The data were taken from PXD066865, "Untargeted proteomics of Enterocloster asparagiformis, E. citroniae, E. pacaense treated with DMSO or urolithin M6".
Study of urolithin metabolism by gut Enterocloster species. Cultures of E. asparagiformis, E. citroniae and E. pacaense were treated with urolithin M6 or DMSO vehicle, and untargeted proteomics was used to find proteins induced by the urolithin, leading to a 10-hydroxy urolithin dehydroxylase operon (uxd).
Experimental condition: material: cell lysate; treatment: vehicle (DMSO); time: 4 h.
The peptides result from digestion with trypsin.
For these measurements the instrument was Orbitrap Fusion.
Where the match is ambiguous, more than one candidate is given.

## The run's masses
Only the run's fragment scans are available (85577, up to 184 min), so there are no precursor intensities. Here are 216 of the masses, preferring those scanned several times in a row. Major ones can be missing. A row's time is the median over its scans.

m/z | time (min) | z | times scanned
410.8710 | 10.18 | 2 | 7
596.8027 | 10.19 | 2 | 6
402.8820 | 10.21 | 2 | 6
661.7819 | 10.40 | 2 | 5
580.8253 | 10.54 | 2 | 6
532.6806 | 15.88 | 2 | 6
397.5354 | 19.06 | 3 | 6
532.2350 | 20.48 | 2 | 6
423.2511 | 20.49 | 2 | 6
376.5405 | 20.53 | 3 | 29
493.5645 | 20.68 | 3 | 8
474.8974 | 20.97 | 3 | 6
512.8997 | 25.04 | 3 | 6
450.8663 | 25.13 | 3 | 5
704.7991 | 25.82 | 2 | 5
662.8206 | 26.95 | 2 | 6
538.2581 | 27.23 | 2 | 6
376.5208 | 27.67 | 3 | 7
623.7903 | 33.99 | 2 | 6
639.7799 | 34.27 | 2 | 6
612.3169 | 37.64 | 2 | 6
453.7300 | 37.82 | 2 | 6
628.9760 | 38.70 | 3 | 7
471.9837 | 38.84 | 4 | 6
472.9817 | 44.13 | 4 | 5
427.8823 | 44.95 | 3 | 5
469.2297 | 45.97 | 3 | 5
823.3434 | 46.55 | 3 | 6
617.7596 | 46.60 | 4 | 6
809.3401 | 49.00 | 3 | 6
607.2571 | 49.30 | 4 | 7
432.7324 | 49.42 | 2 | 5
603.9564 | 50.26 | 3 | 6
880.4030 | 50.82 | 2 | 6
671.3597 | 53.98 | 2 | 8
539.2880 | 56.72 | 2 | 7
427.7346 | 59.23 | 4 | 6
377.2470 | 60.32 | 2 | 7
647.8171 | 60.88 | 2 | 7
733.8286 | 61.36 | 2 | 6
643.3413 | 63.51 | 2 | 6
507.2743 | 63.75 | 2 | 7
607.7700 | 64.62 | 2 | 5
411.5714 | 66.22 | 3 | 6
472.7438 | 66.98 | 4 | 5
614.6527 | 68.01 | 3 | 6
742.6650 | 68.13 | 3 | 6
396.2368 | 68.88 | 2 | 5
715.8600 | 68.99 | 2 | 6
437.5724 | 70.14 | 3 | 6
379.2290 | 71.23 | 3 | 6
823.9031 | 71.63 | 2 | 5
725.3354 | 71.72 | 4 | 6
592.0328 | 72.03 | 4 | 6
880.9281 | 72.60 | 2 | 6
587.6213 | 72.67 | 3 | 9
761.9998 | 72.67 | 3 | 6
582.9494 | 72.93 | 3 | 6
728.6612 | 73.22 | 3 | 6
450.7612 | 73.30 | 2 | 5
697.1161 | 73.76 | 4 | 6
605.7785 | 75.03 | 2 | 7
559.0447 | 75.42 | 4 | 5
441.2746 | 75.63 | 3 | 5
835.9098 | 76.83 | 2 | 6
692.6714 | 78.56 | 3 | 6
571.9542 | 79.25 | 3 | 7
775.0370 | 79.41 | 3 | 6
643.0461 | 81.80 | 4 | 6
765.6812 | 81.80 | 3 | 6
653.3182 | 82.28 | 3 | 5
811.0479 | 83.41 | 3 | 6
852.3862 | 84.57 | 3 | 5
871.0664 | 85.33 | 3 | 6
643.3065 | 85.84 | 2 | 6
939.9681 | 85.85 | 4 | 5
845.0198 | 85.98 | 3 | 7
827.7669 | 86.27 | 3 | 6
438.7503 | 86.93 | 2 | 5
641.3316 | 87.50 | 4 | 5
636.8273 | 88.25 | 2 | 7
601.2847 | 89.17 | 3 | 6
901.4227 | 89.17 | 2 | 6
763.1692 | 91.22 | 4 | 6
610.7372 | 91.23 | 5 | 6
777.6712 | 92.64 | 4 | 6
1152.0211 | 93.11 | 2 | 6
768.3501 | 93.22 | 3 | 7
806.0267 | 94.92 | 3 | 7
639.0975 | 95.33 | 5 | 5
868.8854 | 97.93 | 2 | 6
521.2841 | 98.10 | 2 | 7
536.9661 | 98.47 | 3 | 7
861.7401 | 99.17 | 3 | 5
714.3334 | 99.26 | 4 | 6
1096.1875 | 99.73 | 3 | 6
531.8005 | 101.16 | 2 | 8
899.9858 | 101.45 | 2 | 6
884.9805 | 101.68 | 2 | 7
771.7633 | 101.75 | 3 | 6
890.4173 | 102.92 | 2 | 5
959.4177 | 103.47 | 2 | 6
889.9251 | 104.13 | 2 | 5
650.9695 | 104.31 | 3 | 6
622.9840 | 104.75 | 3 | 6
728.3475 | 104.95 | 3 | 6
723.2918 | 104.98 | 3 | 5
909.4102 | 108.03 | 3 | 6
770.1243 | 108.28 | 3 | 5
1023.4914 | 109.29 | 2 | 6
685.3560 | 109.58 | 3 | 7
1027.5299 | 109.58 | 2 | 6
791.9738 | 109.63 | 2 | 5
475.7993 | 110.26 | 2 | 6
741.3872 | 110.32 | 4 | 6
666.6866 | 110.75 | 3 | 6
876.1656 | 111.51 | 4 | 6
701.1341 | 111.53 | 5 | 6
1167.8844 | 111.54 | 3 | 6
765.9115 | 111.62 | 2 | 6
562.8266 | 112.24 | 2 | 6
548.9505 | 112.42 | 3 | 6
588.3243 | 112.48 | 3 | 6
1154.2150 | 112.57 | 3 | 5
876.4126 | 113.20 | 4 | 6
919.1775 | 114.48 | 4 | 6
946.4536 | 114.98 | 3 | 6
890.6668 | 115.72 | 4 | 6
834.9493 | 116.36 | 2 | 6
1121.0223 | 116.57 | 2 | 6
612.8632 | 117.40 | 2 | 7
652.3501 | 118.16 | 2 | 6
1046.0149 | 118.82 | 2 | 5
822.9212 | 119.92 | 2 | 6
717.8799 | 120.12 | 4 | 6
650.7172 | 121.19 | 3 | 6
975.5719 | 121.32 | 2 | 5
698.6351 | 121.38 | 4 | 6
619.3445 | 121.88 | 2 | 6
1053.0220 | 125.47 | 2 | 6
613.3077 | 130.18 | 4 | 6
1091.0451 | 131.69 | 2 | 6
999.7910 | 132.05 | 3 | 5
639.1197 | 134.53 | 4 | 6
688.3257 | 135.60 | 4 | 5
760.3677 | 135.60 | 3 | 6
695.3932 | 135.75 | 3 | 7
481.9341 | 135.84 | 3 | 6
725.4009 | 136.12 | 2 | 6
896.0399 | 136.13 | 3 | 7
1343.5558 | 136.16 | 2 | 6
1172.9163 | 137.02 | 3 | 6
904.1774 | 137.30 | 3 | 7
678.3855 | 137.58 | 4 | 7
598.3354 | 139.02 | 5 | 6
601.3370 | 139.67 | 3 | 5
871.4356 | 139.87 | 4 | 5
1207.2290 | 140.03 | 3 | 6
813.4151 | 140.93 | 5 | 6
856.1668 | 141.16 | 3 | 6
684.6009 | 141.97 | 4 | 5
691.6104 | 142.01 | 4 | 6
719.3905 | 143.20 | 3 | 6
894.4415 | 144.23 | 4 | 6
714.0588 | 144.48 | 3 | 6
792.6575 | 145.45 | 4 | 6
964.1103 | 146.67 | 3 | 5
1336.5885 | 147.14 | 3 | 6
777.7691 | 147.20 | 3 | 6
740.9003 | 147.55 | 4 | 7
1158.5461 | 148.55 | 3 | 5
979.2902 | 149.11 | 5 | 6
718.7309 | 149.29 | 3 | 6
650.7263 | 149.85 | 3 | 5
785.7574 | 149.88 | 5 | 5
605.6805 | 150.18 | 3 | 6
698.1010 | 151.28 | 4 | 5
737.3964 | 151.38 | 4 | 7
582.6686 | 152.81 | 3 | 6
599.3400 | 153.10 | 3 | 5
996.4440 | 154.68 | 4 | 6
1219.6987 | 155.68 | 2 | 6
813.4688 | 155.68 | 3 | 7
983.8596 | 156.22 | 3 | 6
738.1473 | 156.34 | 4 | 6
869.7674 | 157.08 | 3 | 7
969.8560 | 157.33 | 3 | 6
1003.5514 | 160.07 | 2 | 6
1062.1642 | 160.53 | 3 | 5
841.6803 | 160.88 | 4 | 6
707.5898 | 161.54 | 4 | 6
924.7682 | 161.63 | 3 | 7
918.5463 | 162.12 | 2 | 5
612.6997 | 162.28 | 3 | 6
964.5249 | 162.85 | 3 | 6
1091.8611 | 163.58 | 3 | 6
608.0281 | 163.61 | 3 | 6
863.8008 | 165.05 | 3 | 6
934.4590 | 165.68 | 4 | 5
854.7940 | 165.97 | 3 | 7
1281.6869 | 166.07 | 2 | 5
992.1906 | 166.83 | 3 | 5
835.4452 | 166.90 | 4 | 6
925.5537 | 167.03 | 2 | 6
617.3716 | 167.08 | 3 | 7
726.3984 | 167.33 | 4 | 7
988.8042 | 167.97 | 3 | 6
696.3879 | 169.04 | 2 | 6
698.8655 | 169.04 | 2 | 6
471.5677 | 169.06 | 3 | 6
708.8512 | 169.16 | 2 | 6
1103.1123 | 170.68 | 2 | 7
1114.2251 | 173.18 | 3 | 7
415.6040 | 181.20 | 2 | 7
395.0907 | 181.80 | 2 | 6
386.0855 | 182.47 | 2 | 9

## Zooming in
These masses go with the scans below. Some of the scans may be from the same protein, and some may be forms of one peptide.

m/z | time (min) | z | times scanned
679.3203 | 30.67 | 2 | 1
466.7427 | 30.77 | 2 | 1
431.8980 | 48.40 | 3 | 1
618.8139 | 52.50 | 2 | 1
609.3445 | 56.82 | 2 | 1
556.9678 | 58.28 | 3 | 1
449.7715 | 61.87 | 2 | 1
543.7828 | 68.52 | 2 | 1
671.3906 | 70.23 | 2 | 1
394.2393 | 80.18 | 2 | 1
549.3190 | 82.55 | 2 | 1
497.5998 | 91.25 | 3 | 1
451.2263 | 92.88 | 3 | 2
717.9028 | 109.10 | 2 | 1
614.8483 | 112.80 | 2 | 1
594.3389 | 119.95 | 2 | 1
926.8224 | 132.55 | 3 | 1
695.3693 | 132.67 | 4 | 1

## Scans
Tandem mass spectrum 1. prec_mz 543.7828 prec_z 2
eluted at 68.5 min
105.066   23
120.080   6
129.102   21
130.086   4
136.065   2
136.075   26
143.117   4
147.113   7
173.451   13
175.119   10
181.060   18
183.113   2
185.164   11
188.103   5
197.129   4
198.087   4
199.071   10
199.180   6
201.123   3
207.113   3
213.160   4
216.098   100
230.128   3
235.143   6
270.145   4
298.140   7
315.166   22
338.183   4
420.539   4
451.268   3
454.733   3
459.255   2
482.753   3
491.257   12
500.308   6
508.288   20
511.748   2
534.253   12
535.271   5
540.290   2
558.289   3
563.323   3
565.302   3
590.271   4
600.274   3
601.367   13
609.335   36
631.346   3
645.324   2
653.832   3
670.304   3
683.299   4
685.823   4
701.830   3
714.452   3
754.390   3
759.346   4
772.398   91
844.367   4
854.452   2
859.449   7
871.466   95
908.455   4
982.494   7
Call: SQVYTGLYR (high, 99%)
Protein: tRNA (Adenosine(37)-N6)-threonylcarbamoyltransferase complex dimerization subunit type 1 TsaB (tsaB, A0A3E2V467, Enterocloster citroniae)
Annotated peaks:
| m/z | ion |
|---|---|
| 175.119 | y1 |
| 338.183 | y2 |
| 451.268 | y3 |
| 508.288 | y4 |
| 609.335 | y5 |
| 772.398 | y6 |
| 871.466 | y7 |
| 216.098 | b2 |
| 315.166 | b3 |
| 491.257 | y4-NH3 |
| 754.390 | y6-H2O |
| 982.494 | y8-NH3 |
| 198.087 | b2-H2O |
| 199.071 | b2-NH3 |
| 298.140 | b3-NH3 |
| 188.103 | a2 |
| 535.271 | precursor-NH3^2 |
| 136.075 | imm Y |

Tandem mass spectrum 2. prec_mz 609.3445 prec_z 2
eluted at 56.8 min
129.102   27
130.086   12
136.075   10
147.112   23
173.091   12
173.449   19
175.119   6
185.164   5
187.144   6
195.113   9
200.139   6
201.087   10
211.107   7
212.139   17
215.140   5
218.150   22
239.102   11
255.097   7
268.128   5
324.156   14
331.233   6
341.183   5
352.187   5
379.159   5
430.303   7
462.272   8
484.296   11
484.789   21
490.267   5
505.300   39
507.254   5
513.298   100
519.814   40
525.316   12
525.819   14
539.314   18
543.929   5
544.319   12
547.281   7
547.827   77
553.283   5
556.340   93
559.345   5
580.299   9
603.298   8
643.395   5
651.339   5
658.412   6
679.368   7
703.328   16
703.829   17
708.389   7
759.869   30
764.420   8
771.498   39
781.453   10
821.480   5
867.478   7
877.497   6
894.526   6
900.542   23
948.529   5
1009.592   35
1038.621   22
Call: [Acetyl]-M[Oxidation]KELVEVIAK (fairly high, 90%)
Protein: RNA-binding protein KhpA (khpA, A0A3E2VH67, Enterocloster citroniae)
Annotated peaks:
| m/z | ion |
|---|---|
| 147.112 | y1 |
| 218.150 | y2 |
| 331.233 | y3 |
| 430.303 | y4 |
| 559.345 | y5 |
| 658.412 | y6 |
| 771.498 | y7 |
| 900.542 | y8 |
| 129.102 | y1-H2O |
| 130.086 | y1-NH3 |
| 200.139 | y2-H2O |

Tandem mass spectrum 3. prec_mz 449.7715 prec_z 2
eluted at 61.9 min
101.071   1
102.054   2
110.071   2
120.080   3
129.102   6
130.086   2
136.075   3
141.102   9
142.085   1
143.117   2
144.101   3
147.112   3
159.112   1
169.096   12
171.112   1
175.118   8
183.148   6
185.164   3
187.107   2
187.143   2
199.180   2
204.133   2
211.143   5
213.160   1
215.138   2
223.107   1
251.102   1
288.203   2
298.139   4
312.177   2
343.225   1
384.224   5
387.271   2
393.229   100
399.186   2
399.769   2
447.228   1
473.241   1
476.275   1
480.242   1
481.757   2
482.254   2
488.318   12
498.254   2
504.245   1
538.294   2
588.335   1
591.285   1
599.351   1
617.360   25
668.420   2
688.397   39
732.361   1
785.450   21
Call: IPAETVIR (high, 99%)
Protein: Adenine deaminase (ade, C0DB48, [Clostridium] asparagiforme)
Annotated peaks:
| m/z | ion |
|---|---|
| 175.118 | y1 |
| 288.203 | y2 |
| 387.271 | y3 |
| 488.318 | y4 |
| 617.360 | y5 |
| 688.397 | y6 |
| 785.450 | y7 |
| 393.229 | y7^2 |
| 211.143 | b2 |
| 599.351 | y5-H2O |
| 384.224 | y7-H2O^2 |
| 183.148 | a2 |
| 141.102 | internal-PA-CO |
| 169.096 | internal-PA |
| 185.164 | internal-VI-CO |
| 213.160 | internal-VI |
| 298.139 | internal-PAE |
| 399.186 | internal-PAET |
| 498.254 | internal-PAETV |
| 102.054 | imm E |

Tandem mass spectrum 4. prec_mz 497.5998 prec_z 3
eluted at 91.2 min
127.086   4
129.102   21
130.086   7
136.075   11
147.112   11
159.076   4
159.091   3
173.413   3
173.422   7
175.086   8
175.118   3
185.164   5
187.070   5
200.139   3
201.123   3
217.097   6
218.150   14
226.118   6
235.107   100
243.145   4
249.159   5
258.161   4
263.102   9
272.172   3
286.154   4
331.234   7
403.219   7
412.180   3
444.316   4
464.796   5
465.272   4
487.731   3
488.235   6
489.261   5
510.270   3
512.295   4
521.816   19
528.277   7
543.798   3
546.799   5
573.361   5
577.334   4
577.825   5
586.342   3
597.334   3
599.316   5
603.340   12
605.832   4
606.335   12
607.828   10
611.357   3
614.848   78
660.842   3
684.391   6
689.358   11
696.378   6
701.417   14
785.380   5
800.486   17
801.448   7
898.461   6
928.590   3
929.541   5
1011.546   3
Call: DFGENKVQEILAK (high, 99%)
Protein: Pyridoxal phosphate homeostasis protein (ABID13_001351, A0AA41FNF1, Enterocloster citroniae)
Annotated peaks:
| m/z | ion |
|---|---|
| 147.112 | y1 |
| 218.150 | y2 |
| 331.234 | y3 |
| 444.316 | y4 |
| 573.361 | y5 |
| 701.417 | y6 |
| 800.486 | y7 |
| 928.590 | y8 |
| 464.796 | y8^2 |
| 521.816 | y9^2 |
| 586.342 | y10^2 |
| 614.848 | y11^2 |
| 263.102 | b2 |
| 129.102 | y1-H2O |
| 130.086 | y1-NH3 |
| 200.139 | y2-H2O |
| 201.123 | y2-NH3 |
| 684.391 | y6-NH3 |
| 577.334 | y10-H2O^2 |
| 577.825 | y10-NH3^2 |
| 606.335 | y11-NH3^2 |
| 235.107 | a2 |
| 159.076 | internal-GE-CO |
| 187.070 | internal-GE |
| 243.145 | internal-NK |

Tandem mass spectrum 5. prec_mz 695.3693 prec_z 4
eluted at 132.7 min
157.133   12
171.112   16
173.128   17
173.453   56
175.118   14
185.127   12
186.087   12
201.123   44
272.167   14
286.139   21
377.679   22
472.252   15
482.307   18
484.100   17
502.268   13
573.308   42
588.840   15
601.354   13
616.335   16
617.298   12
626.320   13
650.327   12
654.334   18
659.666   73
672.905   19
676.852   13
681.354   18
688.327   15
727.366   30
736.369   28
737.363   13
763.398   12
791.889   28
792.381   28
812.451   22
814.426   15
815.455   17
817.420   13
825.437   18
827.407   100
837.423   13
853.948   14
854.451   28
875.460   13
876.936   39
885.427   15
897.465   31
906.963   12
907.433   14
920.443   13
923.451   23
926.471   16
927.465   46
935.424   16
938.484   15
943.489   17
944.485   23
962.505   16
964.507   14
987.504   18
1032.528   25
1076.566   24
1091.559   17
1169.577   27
Call: VADIAGTALLTVAEGQVHSDVEQDVLK (fairly high, 90%)
Protein: Adenine deaminase (ade, C0DB48, [Clostridium] asparagiforme)
Annotated peaks:
| m/z | ion |
|---|---|
| 1032.528 | y9 |
| 1169.577 | y10 |
| 727.366 | y13^2 |
| 791.889 | y14^2 |
| 827.407 | y15^2 |
| 876.936 | y16^2 |
| 927.465 | y17^2 |
| 171.112 | b2 |
| 286.139 | b3 |
| 812.451 | b9 |
| 626.320 | y11-NH3^2 |
| 681.354 | b8-H2O |

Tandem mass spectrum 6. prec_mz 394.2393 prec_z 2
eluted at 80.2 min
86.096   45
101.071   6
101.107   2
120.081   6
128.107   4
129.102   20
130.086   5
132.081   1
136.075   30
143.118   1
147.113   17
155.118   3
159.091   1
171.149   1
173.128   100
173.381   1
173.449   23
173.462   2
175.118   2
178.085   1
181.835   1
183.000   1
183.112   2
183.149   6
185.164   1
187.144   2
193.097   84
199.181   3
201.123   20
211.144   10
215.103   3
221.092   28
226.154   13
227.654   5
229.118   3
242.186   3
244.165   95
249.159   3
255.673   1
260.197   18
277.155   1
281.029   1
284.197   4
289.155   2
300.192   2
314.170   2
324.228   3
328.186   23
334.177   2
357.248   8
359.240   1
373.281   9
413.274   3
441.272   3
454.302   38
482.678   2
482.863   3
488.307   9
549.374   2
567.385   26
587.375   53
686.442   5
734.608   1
Call: GYLPLPK (high, 99%)
Protein: Aldo/keto reductase (WMQ36_11640, A0ABV1D5E4, Enterocloster hominis)
Annotated peaks:
| m/z | ion |
|---|---|
| 147.113 | y1 |
| 244.165 | y2 |
| 357.248 | y3 |
| 454.302 | y4 |
| 227.654 | y4^2 |
| 567.385 | y5 |
| 284.197 | y5^2 |
| 221.092 | b2 |
| 334.177 | b3 |
| 129.102 | y1-H2O |
| 130.086 | y1-NH3 |
| 226.154 | y2-H2O |
| 193.097 | a2 |
| 183.149 | internal-LP-CO |
| 211.144 | internal-LP |
| 249.159 | internal-YL-CO |
| 277.155 | internal-YL |
| 324.228 | internal-LPL |
| 86.096 | imm L/I |
| 101.107 | imm K |
| 136.075 | imm Y |

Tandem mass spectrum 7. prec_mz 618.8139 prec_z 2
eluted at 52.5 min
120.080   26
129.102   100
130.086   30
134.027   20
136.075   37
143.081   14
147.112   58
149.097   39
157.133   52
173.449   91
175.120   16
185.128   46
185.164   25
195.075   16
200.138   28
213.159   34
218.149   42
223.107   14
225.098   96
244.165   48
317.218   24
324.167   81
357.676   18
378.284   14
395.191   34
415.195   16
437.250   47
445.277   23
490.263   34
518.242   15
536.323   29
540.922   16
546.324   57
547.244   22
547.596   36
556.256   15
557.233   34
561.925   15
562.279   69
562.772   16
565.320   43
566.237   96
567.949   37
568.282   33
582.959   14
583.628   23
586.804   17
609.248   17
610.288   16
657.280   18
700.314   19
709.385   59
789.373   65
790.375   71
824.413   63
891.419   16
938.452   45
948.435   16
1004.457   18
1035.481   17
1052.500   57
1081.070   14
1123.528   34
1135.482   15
Call: LANNDYTQVAK (high, 99%)
Protein: PTS system N-acetylglucosamine-specific IIC component (ABID13_001189, A0ABV2FU97, Enterocloster citroniae)
Annotated peaks:
| m/z | ion |
|---|---|
| 147.112 | y1 |
| 218.149 | y2 |
| 317.218 | y3 |
| 445.277 | y4 |
| 546.324 | y5 |
| 709.385 | y6 |
| 824.413 | y7 |
| 938.452 | y8 |
| 1052.500 | y9 |
| 1123.528 | y10 |
| 185.128 | b2 |
| 129.102 | y1-H2O |
| 130.086 | y1-NH3 |
| 200.138 | y2-H2O |
| 1035.481 | y9-NH3 |
| 518.242 | y9-NH3^2 |
| 157.133 | a2 |
| 136.075 | imm Y |

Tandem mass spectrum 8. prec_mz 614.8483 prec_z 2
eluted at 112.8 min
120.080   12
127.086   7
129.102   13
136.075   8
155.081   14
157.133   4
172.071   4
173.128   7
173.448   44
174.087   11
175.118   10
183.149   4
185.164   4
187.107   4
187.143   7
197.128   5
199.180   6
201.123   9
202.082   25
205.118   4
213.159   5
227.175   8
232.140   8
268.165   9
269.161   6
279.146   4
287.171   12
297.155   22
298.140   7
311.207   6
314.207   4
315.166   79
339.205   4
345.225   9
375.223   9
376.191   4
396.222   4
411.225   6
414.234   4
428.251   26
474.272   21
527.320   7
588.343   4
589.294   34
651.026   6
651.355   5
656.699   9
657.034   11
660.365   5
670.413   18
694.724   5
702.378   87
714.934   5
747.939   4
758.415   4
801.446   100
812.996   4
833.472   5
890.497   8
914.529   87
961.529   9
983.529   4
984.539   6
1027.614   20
Call: NSLLVLDEIGR (high, 99%)
Protein: DNA mismatch repair protein MutS (mutS, A0ABV2FV79, Enterocloster citroniae)
Annotated peaks:
| m/z | ion |
|---|---|
| 175.118 | y1 |
| 232.140 | y2 |
| 345.225 | y3 |
| 474.272 | y4 |
| 589.294 | y5 |
| 702.378 | y6 |
| 801.446 | y7 |
| 914.529 | y8 |
| 1027.614 | y9 |
| 202.082 | b2 |
| 315.166 | b3 |
| 428.251 | b4 |
| 527.320 | b5 |
| 297.155 | b3-H2O |
| 298.140 | b3-NH3 |
| 411.225 | b4-NH3 |
| 174.087 | a2 |
| 287.171 | a3 |
| 173.128 | internal-SL-CO |
| 185.164 | internal-LV-CO |
| 199.180 | internal-LL-CO |
| 201.123 | internal-SL |
| 213.159 | internal-LV |
| 227.175 | internal-LL |
| 314.207 | internal-SLL |

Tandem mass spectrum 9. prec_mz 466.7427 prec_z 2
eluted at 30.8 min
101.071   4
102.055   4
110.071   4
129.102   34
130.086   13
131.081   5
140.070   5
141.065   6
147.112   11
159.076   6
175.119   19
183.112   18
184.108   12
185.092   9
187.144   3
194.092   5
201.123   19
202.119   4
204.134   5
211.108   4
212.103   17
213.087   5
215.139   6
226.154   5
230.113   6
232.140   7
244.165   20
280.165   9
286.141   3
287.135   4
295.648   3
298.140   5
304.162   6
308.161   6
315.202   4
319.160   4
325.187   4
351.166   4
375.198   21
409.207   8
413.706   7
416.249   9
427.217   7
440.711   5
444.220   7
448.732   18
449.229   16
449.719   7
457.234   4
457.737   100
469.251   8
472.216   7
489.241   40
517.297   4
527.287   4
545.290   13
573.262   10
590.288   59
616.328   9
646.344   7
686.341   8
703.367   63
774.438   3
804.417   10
Call: QTLTNAER (high, 99%)
Protein: DNA mismatch repair protein MutS (mutS, A0ABV2FV79, Enterocloster citroniae)
Annotated peaks:
| m/z | ion |
|---|---|
| 175.119 | y1 |
| 304.162 | y2 |
| 375.198 | y3 |
| 489.241 | y4 |
| 590.288 | y5 |
| 295.648 | y5^2 |
| 703.367 | y6 |
| 804.417 | y7 |
| 230.113 | b2 |
| 287.135 | y2-NH3 |
| 472.216 | y4-NH3 |
| 573.262 | y5-NH3 |
| 686.341 | y6-NH3 |
| 212.103 | b2-H2O |
| 213.087 | b2-NH3 |
| 325.187 | b3-H2O |
| 427.217 | b4-NH3 |
| 101.071 | a1 |
| 202.119 | a2 |
| 315.202 | a3 |
| 457.737 | precursor-H2O^2 |
| 187.144 | internal-TL-CO |
| 215.139 | internal-TL |
| 102.055 | imm E |

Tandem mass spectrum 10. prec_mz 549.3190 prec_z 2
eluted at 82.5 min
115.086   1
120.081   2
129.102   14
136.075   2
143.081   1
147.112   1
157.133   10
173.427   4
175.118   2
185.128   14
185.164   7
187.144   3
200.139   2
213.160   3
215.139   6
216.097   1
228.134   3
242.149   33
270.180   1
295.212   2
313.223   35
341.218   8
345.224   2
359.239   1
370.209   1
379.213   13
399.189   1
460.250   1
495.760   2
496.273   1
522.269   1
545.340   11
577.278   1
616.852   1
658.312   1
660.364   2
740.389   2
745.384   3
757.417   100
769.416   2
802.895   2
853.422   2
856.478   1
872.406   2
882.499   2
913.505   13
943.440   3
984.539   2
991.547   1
Call: LAGVPDSVIAR (high, 99%)
Protein: DNA mismatch repair protein MutS (mutS, A0ABV2FV79, Enterocloster citroniae)
Annotated peaks:
| m/z | ion |
|---|---|
| 175.118 | y1 |
| 359.239 | y3 |
| 545.340 | y5 |
| 660.364 | y6 |
| 757.417 | y7 |
| 379.213 | y7^2 |
| 856.478 | y8 |
| 913.505 | y9 |
| 984.539 | y10 |
| 185.128 | b2 |
| 242.149 | b3 |
| 341.218 | b4 |
| 740.389 | y7-NH3 |
| 370.209 | y7-H2O^2 |
| 157.133 | a2 |
| 313.223 | a4 |
| 185.164 | internal-VI-CO |
| 213.160 | internal-VI |
| 228.134 | internal-AGV |
| 399.189 | internal-VPDS |

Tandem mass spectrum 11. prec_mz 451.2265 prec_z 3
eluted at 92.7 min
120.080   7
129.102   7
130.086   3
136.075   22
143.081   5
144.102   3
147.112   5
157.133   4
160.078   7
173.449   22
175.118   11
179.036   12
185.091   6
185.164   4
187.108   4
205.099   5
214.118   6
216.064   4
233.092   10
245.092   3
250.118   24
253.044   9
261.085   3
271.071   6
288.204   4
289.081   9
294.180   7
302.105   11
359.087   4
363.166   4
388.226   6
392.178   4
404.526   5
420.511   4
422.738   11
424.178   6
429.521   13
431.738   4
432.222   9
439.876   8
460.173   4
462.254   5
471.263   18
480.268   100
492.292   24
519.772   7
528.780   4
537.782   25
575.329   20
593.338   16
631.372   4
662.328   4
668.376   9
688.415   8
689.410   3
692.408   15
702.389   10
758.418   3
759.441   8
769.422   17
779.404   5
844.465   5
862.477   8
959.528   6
Call: no confident match

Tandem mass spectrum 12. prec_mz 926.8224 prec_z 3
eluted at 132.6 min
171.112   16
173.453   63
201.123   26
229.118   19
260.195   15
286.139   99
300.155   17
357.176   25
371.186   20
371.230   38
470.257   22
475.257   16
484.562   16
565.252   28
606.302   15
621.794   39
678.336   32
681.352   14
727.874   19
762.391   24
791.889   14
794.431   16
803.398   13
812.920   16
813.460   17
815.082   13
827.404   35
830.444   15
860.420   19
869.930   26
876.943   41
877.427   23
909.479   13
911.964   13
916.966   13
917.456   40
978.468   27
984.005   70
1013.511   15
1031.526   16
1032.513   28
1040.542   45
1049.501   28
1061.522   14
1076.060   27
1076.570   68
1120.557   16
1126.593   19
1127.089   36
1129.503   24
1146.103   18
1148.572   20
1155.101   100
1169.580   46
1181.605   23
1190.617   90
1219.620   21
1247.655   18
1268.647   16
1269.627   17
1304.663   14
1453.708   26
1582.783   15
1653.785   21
Same neutral mass as scan 5, in a different charge state and at about the same time. The peaks in common include scan 5's b2, b3, y9, y10, y14^2, y15^2 and y16^2.
Call: VADIAGTALLTVAEGQVHSDVEQDVLK (high, 99%)
Protein: Adenine deaminase (ade, C0DB48, [Clostridium] asparagiforme)
Annotated peaks:
| m/z | ion |
|---|---|
| 260.195 | y2 |
| 1032.513 | y9 |
| 1169.580 | y10 |
| 1268.647 | y11 |
| 1453.708 | y13 |
| 1582.783 | y14 |
| 791.889 | y14^2 |
| 1653.785 | y15 |
| 827.404 | y15^2 |
| 876.943 | y16^2 |
| 984.005 | y18^2 |
| 1040.542 | y19^2 |
| 1076.060 | y20^2 |
| 1126.593 | y21^2 |
| 1155.101 | y22^2 |
| 1190.617 | y23^2 |
| 1304.663 | y25^2 |
| 171.112 | b2 |
| 286.139 | b3 |
| 470.257 | b5 |
| 1031.526 | y19-H2O^2 |
| 1146.103 | y22-H2O^2 |
| 1181.605 | y23-H2O^2 |
| 681.352 | b8-H2O |
| 794.431 | b9-H2O |
| 201.123 | internal-TV |
| 229.118 | internal-DI |
| 300.155 | internal-ADI |
| 357.176 | internal-VEQ |
| 1076.570 | y20^2 13C |
| 1127.089 | y21^2 13C |

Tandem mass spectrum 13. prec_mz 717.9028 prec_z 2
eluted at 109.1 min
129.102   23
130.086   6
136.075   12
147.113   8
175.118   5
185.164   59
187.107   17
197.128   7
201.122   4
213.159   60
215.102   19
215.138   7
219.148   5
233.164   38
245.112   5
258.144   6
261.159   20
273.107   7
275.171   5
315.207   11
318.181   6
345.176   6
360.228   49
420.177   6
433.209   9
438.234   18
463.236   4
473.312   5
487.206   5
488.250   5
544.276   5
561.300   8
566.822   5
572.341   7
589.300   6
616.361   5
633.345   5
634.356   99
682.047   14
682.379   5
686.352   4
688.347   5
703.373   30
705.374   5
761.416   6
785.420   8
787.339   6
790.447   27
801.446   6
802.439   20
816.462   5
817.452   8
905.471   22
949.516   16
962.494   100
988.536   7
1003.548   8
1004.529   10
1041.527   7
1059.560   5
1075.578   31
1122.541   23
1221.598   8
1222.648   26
Call: VIFLGDGVPVYQK (high, 99%)
Protein: tRNA (Adenosine(37)-N6)-threonylcarbamoyltransferase complex dimerization subunit type 1 TsaB (tsaB, A0A3E2V467, Enterocloster citroniae)
Annotated peaks:
| m/z | ion |
|---|---|
| 147.113 | y1 |
| 275.171 | y2 |
| 438.234 | y3 |
| 634.356 | y5 |
| 790.447 | y7 |
| 905.471 | y8 |
| 962.494 | y9 |
| 1075.578 | y10 |
| 1222.648 | y11 |
| 213.159 | b2 |
| 360.228 | b3 |
| 473.312 | b4 |
| 801.446 | b8 |
| 129.102 | y1-H2O |
| 130.086 | y1-NH3 |
| 258.144 | y2-NH3 |
| 185.164 | a2 |
| 197.128 | internal-VP |
| 233.164 | internal-IF-CO |
| 261.159 | internal-IF |
| 318.181 | internal-FLG |
| 433.209 | internal-FLGD |
| 488.250 | internal-PVYQ |
| 136.075 | imm Y |

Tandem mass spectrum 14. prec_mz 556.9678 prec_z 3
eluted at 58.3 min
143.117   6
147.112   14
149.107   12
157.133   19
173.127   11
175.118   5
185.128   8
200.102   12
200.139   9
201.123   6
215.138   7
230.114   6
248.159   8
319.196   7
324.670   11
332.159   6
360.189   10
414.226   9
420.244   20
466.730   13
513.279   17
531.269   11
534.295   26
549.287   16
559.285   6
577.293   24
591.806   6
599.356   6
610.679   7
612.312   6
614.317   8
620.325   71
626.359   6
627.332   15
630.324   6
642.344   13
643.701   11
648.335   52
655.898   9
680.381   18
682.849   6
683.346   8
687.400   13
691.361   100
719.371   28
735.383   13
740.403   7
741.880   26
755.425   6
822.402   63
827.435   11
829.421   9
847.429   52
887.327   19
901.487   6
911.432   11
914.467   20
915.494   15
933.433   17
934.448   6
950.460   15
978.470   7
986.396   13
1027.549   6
Call: AKEIAEISSNITQHK (high, 99%)
Protein: DNA mismatch repair protein MutS (mutS, A0ABV2FV79, Enterocloster citroniae)
Annotated peaks:
| m/z | ion |
|---|---|
| 147.112 | y1 |
| 513.279 | y4 |
| 626.359 | y5 |
| 740.403 | y6 |
| 827.435 | y7 |
| 414.226 | y7^2 |
| 914.467 | y8 |
| 1027.549 | y9 |
| 614.317 | y11^2 |
| 735.383 | y13^2 |
| 200.139 | b2 |
| 642.344 | b6 |
| 755.425 | b7 |
| 620.325 | b12-H2O^2 |

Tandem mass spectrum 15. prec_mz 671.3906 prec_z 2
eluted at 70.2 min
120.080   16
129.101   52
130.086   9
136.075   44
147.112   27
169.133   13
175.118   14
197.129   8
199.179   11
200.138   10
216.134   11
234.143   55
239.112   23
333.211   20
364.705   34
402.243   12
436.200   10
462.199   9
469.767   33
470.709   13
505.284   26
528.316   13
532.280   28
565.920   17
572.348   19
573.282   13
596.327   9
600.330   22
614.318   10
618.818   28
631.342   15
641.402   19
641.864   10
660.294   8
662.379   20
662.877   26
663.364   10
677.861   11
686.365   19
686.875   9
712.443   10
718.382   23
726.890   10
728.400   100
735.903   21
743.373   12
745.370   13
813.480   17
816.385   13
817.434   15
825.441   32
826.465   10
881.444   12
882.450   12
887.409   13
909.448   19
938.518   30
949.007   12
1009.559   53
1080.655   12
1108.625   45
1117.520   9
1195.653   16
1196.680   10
Call: RPEEVTLIAVSK (fairly high, 90%)
Protein: Pyridoxal phosphate homeostasis protein (ABID13_001351, A0AA41FNF1, Enterocloster citroniae)
Annotated peaks:
| m/z | ion |
|---|---|
| 147.112 | y1 |
| 234.143 | y2 |
| 333.211 | y3 |
| 825.441 | b7 |
| 938.518 | b8 |
| 469.767 | b8^2 |
| 1009.559 | b9 |
| 505.284 | b9^2 |
| 1108.625 | b10 |
| 1195.653 | b11 |
| 129.101 | y1-H2O |
| 130.086 | y1-NH3 |
| 216.134 | y2-H2O |
| 662.379 | precursor-H2O^2 |
| 662.877 | precursor-NH3^2 |

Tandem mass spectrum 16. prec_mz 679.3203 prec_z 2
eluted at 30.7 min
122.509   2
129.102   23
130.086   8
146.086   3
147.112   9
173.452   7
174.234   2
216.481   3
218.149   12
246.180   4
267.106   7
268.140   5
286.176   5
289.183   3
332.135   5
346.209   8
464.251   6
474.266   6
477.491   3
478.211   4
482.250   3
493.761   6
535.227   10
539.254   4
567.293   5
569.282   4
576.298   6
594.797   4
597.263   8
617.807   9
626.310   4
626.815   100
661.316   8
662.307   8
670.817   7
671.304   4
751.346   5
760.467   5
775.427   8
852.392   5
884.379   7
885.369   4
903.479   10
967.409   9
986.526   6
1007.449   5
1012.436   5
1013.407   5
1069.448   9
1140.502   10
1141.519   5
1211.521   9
Call: [Gln->pyro-Glu]-QREAEASEQGAAK (high, 99%)
Protein: tRNA (Adenosine(37)-N6)-threonylcarbamoyltransferase complex dimerization subunit type 1 TsaB (tsaB, A0A3E2V467, Enterocloster citroniae)
Annotated peaks:
| m/z | ion |
|---|---|
| 147.112 | y1 |
| 218.149 | y2 |
| 289.183 | y3 |
| 346.209 | y4 |
| 474.266 | y5 |
| 268.140 | b2 |
| 597.263 | b5 |
| 884.379 | b8 |
| 1012.436 | b9 |
| 1069.448 | b10 |
| 535.227 | b10^2 |
| 1140.502 | b11 |
| 1211.521 | b12 |
| 129.102 | y1-H2O |
| 130.086 | y1-NH3 |
| 670.817 | precursor-NH3^2 |

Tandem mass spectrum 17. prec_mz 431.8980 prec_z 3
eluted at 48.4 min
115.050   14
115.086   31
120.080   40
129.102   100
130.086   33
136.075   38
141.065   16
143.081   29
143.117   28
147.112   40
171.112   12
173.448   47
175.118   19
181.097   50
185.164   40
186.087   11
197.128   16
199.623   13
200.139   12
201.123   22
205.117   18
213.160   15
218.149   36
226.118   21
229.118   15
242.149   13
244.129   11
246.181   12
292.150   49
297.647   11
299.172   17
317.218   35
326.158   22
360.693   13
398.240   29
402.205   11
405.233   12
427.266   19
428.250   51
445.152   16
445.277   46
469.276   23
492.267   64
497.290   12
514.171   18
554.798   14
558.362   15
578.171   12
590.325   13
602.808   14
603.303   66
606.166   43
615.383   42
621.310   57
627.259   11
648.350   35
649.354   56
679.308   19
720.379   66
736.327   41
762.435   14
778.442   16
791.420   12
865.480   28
Call: GGADKSYGIQVAK (high, 99%)
Protein: DNA mismatch repair protein MutS (mutS, A0ABV2FV79, Enterocloster citroniae)
Annotated peaks:
| m/z | ion |
|---|---|
| 147.112 | y1 |
| 218.149 | y2 |
| 317.218 | y3 |
| 445.277 | y4 |
| 558.362 | y5 |
| 615.383 | y6 |
| 778.442 | y7 |
| 865.480 | y8 |
| 497.290 | y9^2 |
| 554.798 | y10^2 |
| 590.325 | y11^2 |
| 115.050 | b2 |
| 186.087 | b3 |
| 679.308 | b7 |
| 736.327 | b8 |
| 129.102 | y1-H2O |
| 130.086 | y1-NH3 |
| 200.139 | y2-H2O |
| 201.123 | y2-NH3 |
| 427.266 | y4-H2O |
| 428.250 | y4-NH3 |
| 299.172 | internal-GIQ |
| 398.240 | internal-GIQV |
| 136.075 | imm Y |

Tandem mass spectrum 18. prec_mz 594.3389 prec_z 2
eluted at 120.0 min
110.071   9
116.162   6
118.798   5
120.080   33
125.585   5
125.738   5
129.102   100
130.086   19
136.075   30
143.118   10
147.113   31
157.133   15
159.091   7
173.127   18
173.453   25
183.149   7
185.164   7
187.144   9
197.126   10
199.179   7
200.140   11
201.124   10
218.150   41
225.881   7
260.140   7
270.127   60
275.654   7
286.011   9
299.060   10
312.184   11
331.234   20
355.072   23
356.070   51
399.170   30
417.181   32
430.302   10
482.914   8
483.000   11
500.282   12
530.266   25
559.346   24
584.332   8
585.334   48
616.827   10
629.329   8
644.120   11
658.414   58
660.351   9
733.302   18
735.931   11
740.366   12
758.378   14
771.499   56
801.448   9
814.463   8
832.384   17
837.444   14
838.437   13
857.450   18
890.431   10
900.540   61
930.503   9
Relative to scan 2, the neutral mass is about 30.01 Da lighter. The peaks in common include that scan's y1, y2, y3, y4, y5, y6, y7 and y8.
Call: [Formyl]-MKELVEVIAK (fairly high, 90%)
Protein: RNA-binding protein KhpA (khpA, A0A3E2VH67, Enterocloster citroniae)
Annotated peaks:
| m/z | ion |
|---|---|
| 147.113 | y1 |
| 218.150 | y2 |
| 331.234 | y3 |
| 430.302 | y4 |
| 559.346 | y5 |
| 658.414 | y6 |
| 771.499 | y7 |
| 900.540 | y8 |
| 417.181 | b3 |
| 530.266 | b4 |
| 629.329 | b5 |
| 758.378 | b6 |
| 857.450 | b7 |
| 129.102 | y1-H2O |
| 130.086 | y1-NH3 |
| 200.140 | y2-H2O |
| 201.124 | y2-NH3 |
| 270.127 | b2-H2O |
| 399.170 | b3-H2O |
| 740.366 | b6-H2O |
| 260.140 | a2 |
| 585.334 | precursor-H2O^2 |

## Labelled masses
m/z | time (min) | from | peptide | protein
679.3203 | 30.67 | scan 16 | [Gln->pyro-Glu]-QREAEASEQGAAK | tsaB
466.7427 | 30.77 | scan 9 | QTLTNAER | mutS
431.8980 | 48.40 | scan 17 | GGADKSYGIQVAK | mutS
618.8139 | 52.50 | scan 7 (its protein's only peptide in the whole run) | LANNDYTQVAK | PTS system N-acetylglucosamine-specific IIC component (A0ABV2FU97) (rests on one peptide)
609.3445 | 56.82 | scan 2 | [Acetyl]-M[Oxidation]KELVEVIAK | khpA
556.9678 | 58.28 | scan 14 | AKEIAEISSNITQHK | mutS
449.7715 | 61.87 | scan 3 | IPAETVIR | ade
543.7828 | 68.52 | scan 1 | SQVYTGLYR | tsaB
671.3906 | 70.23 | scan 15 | RPEEVTLIAVSK | Pyridoxal phosphate homeostasis protein (A0AA41FNF1)
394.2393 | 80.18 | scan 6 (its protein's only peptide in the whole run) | GYLPLPK | Aldo/keto reductase (A0ABV1D5E4) (rests on one peptide)
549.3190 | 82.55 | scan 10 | LAGVPDSVIAR | mutS
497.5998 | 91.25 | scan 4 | DFGENKVQEILAK | Pyridoxal phosphate homeostasis protein (A0AA41FNF1)
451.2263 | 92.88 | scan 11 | unknown | -
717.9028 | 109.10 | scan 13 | VIFLGDGVPVYQK | tsaB
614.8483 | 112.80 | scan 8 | NSLLVLDEIGR | mutS
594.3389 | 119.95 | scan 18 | [Formyl]-MKELVEVIAK | khpA
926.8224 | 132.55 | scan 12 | VADIAGTALLTVAEGQVHSDVEQDVLK | ade
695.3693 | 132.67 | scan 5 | VADIAGTALLTVAEGQVHSDVEQDVLK | ade

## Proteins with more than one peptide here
- Scans 1, 13 and 16: 3 peptides of tRNA (Adenosine(37)-N6)-threonylcarbamoyltransferase complex dimerization subunit type 1 TsaB (tsaB, A0A3E2V467, Enterocloster citroniae). These scans cover residues 119-127, 157-169 and 232-244 of its 250 residues.
- Scans 3, 5 and 12: 2 peptides of Adenine deaminase (ade, C0DB48, [Clostridium] asparagiforme). These scans cover residues 25-32 and 433-459 of its 612 residues.
- Scans 4 and 15: 2 peptides of Pyridoxal phosphate homeostasis protein (ABID13_001351, A0AA41FNF1, Enterocloster citroniae). These scans cover residues 23-34 and 51-63 of its 226 residues.
- Scans 8, 9, 10, 14 and 17: 5 peptides of DNA mismatch repair protein MutS (mutS, A0ABV2FV79, Enterocloster citroniae). These scans cover residues 499-506, 695-705, 775-798 and 815-829 of its 888 residues.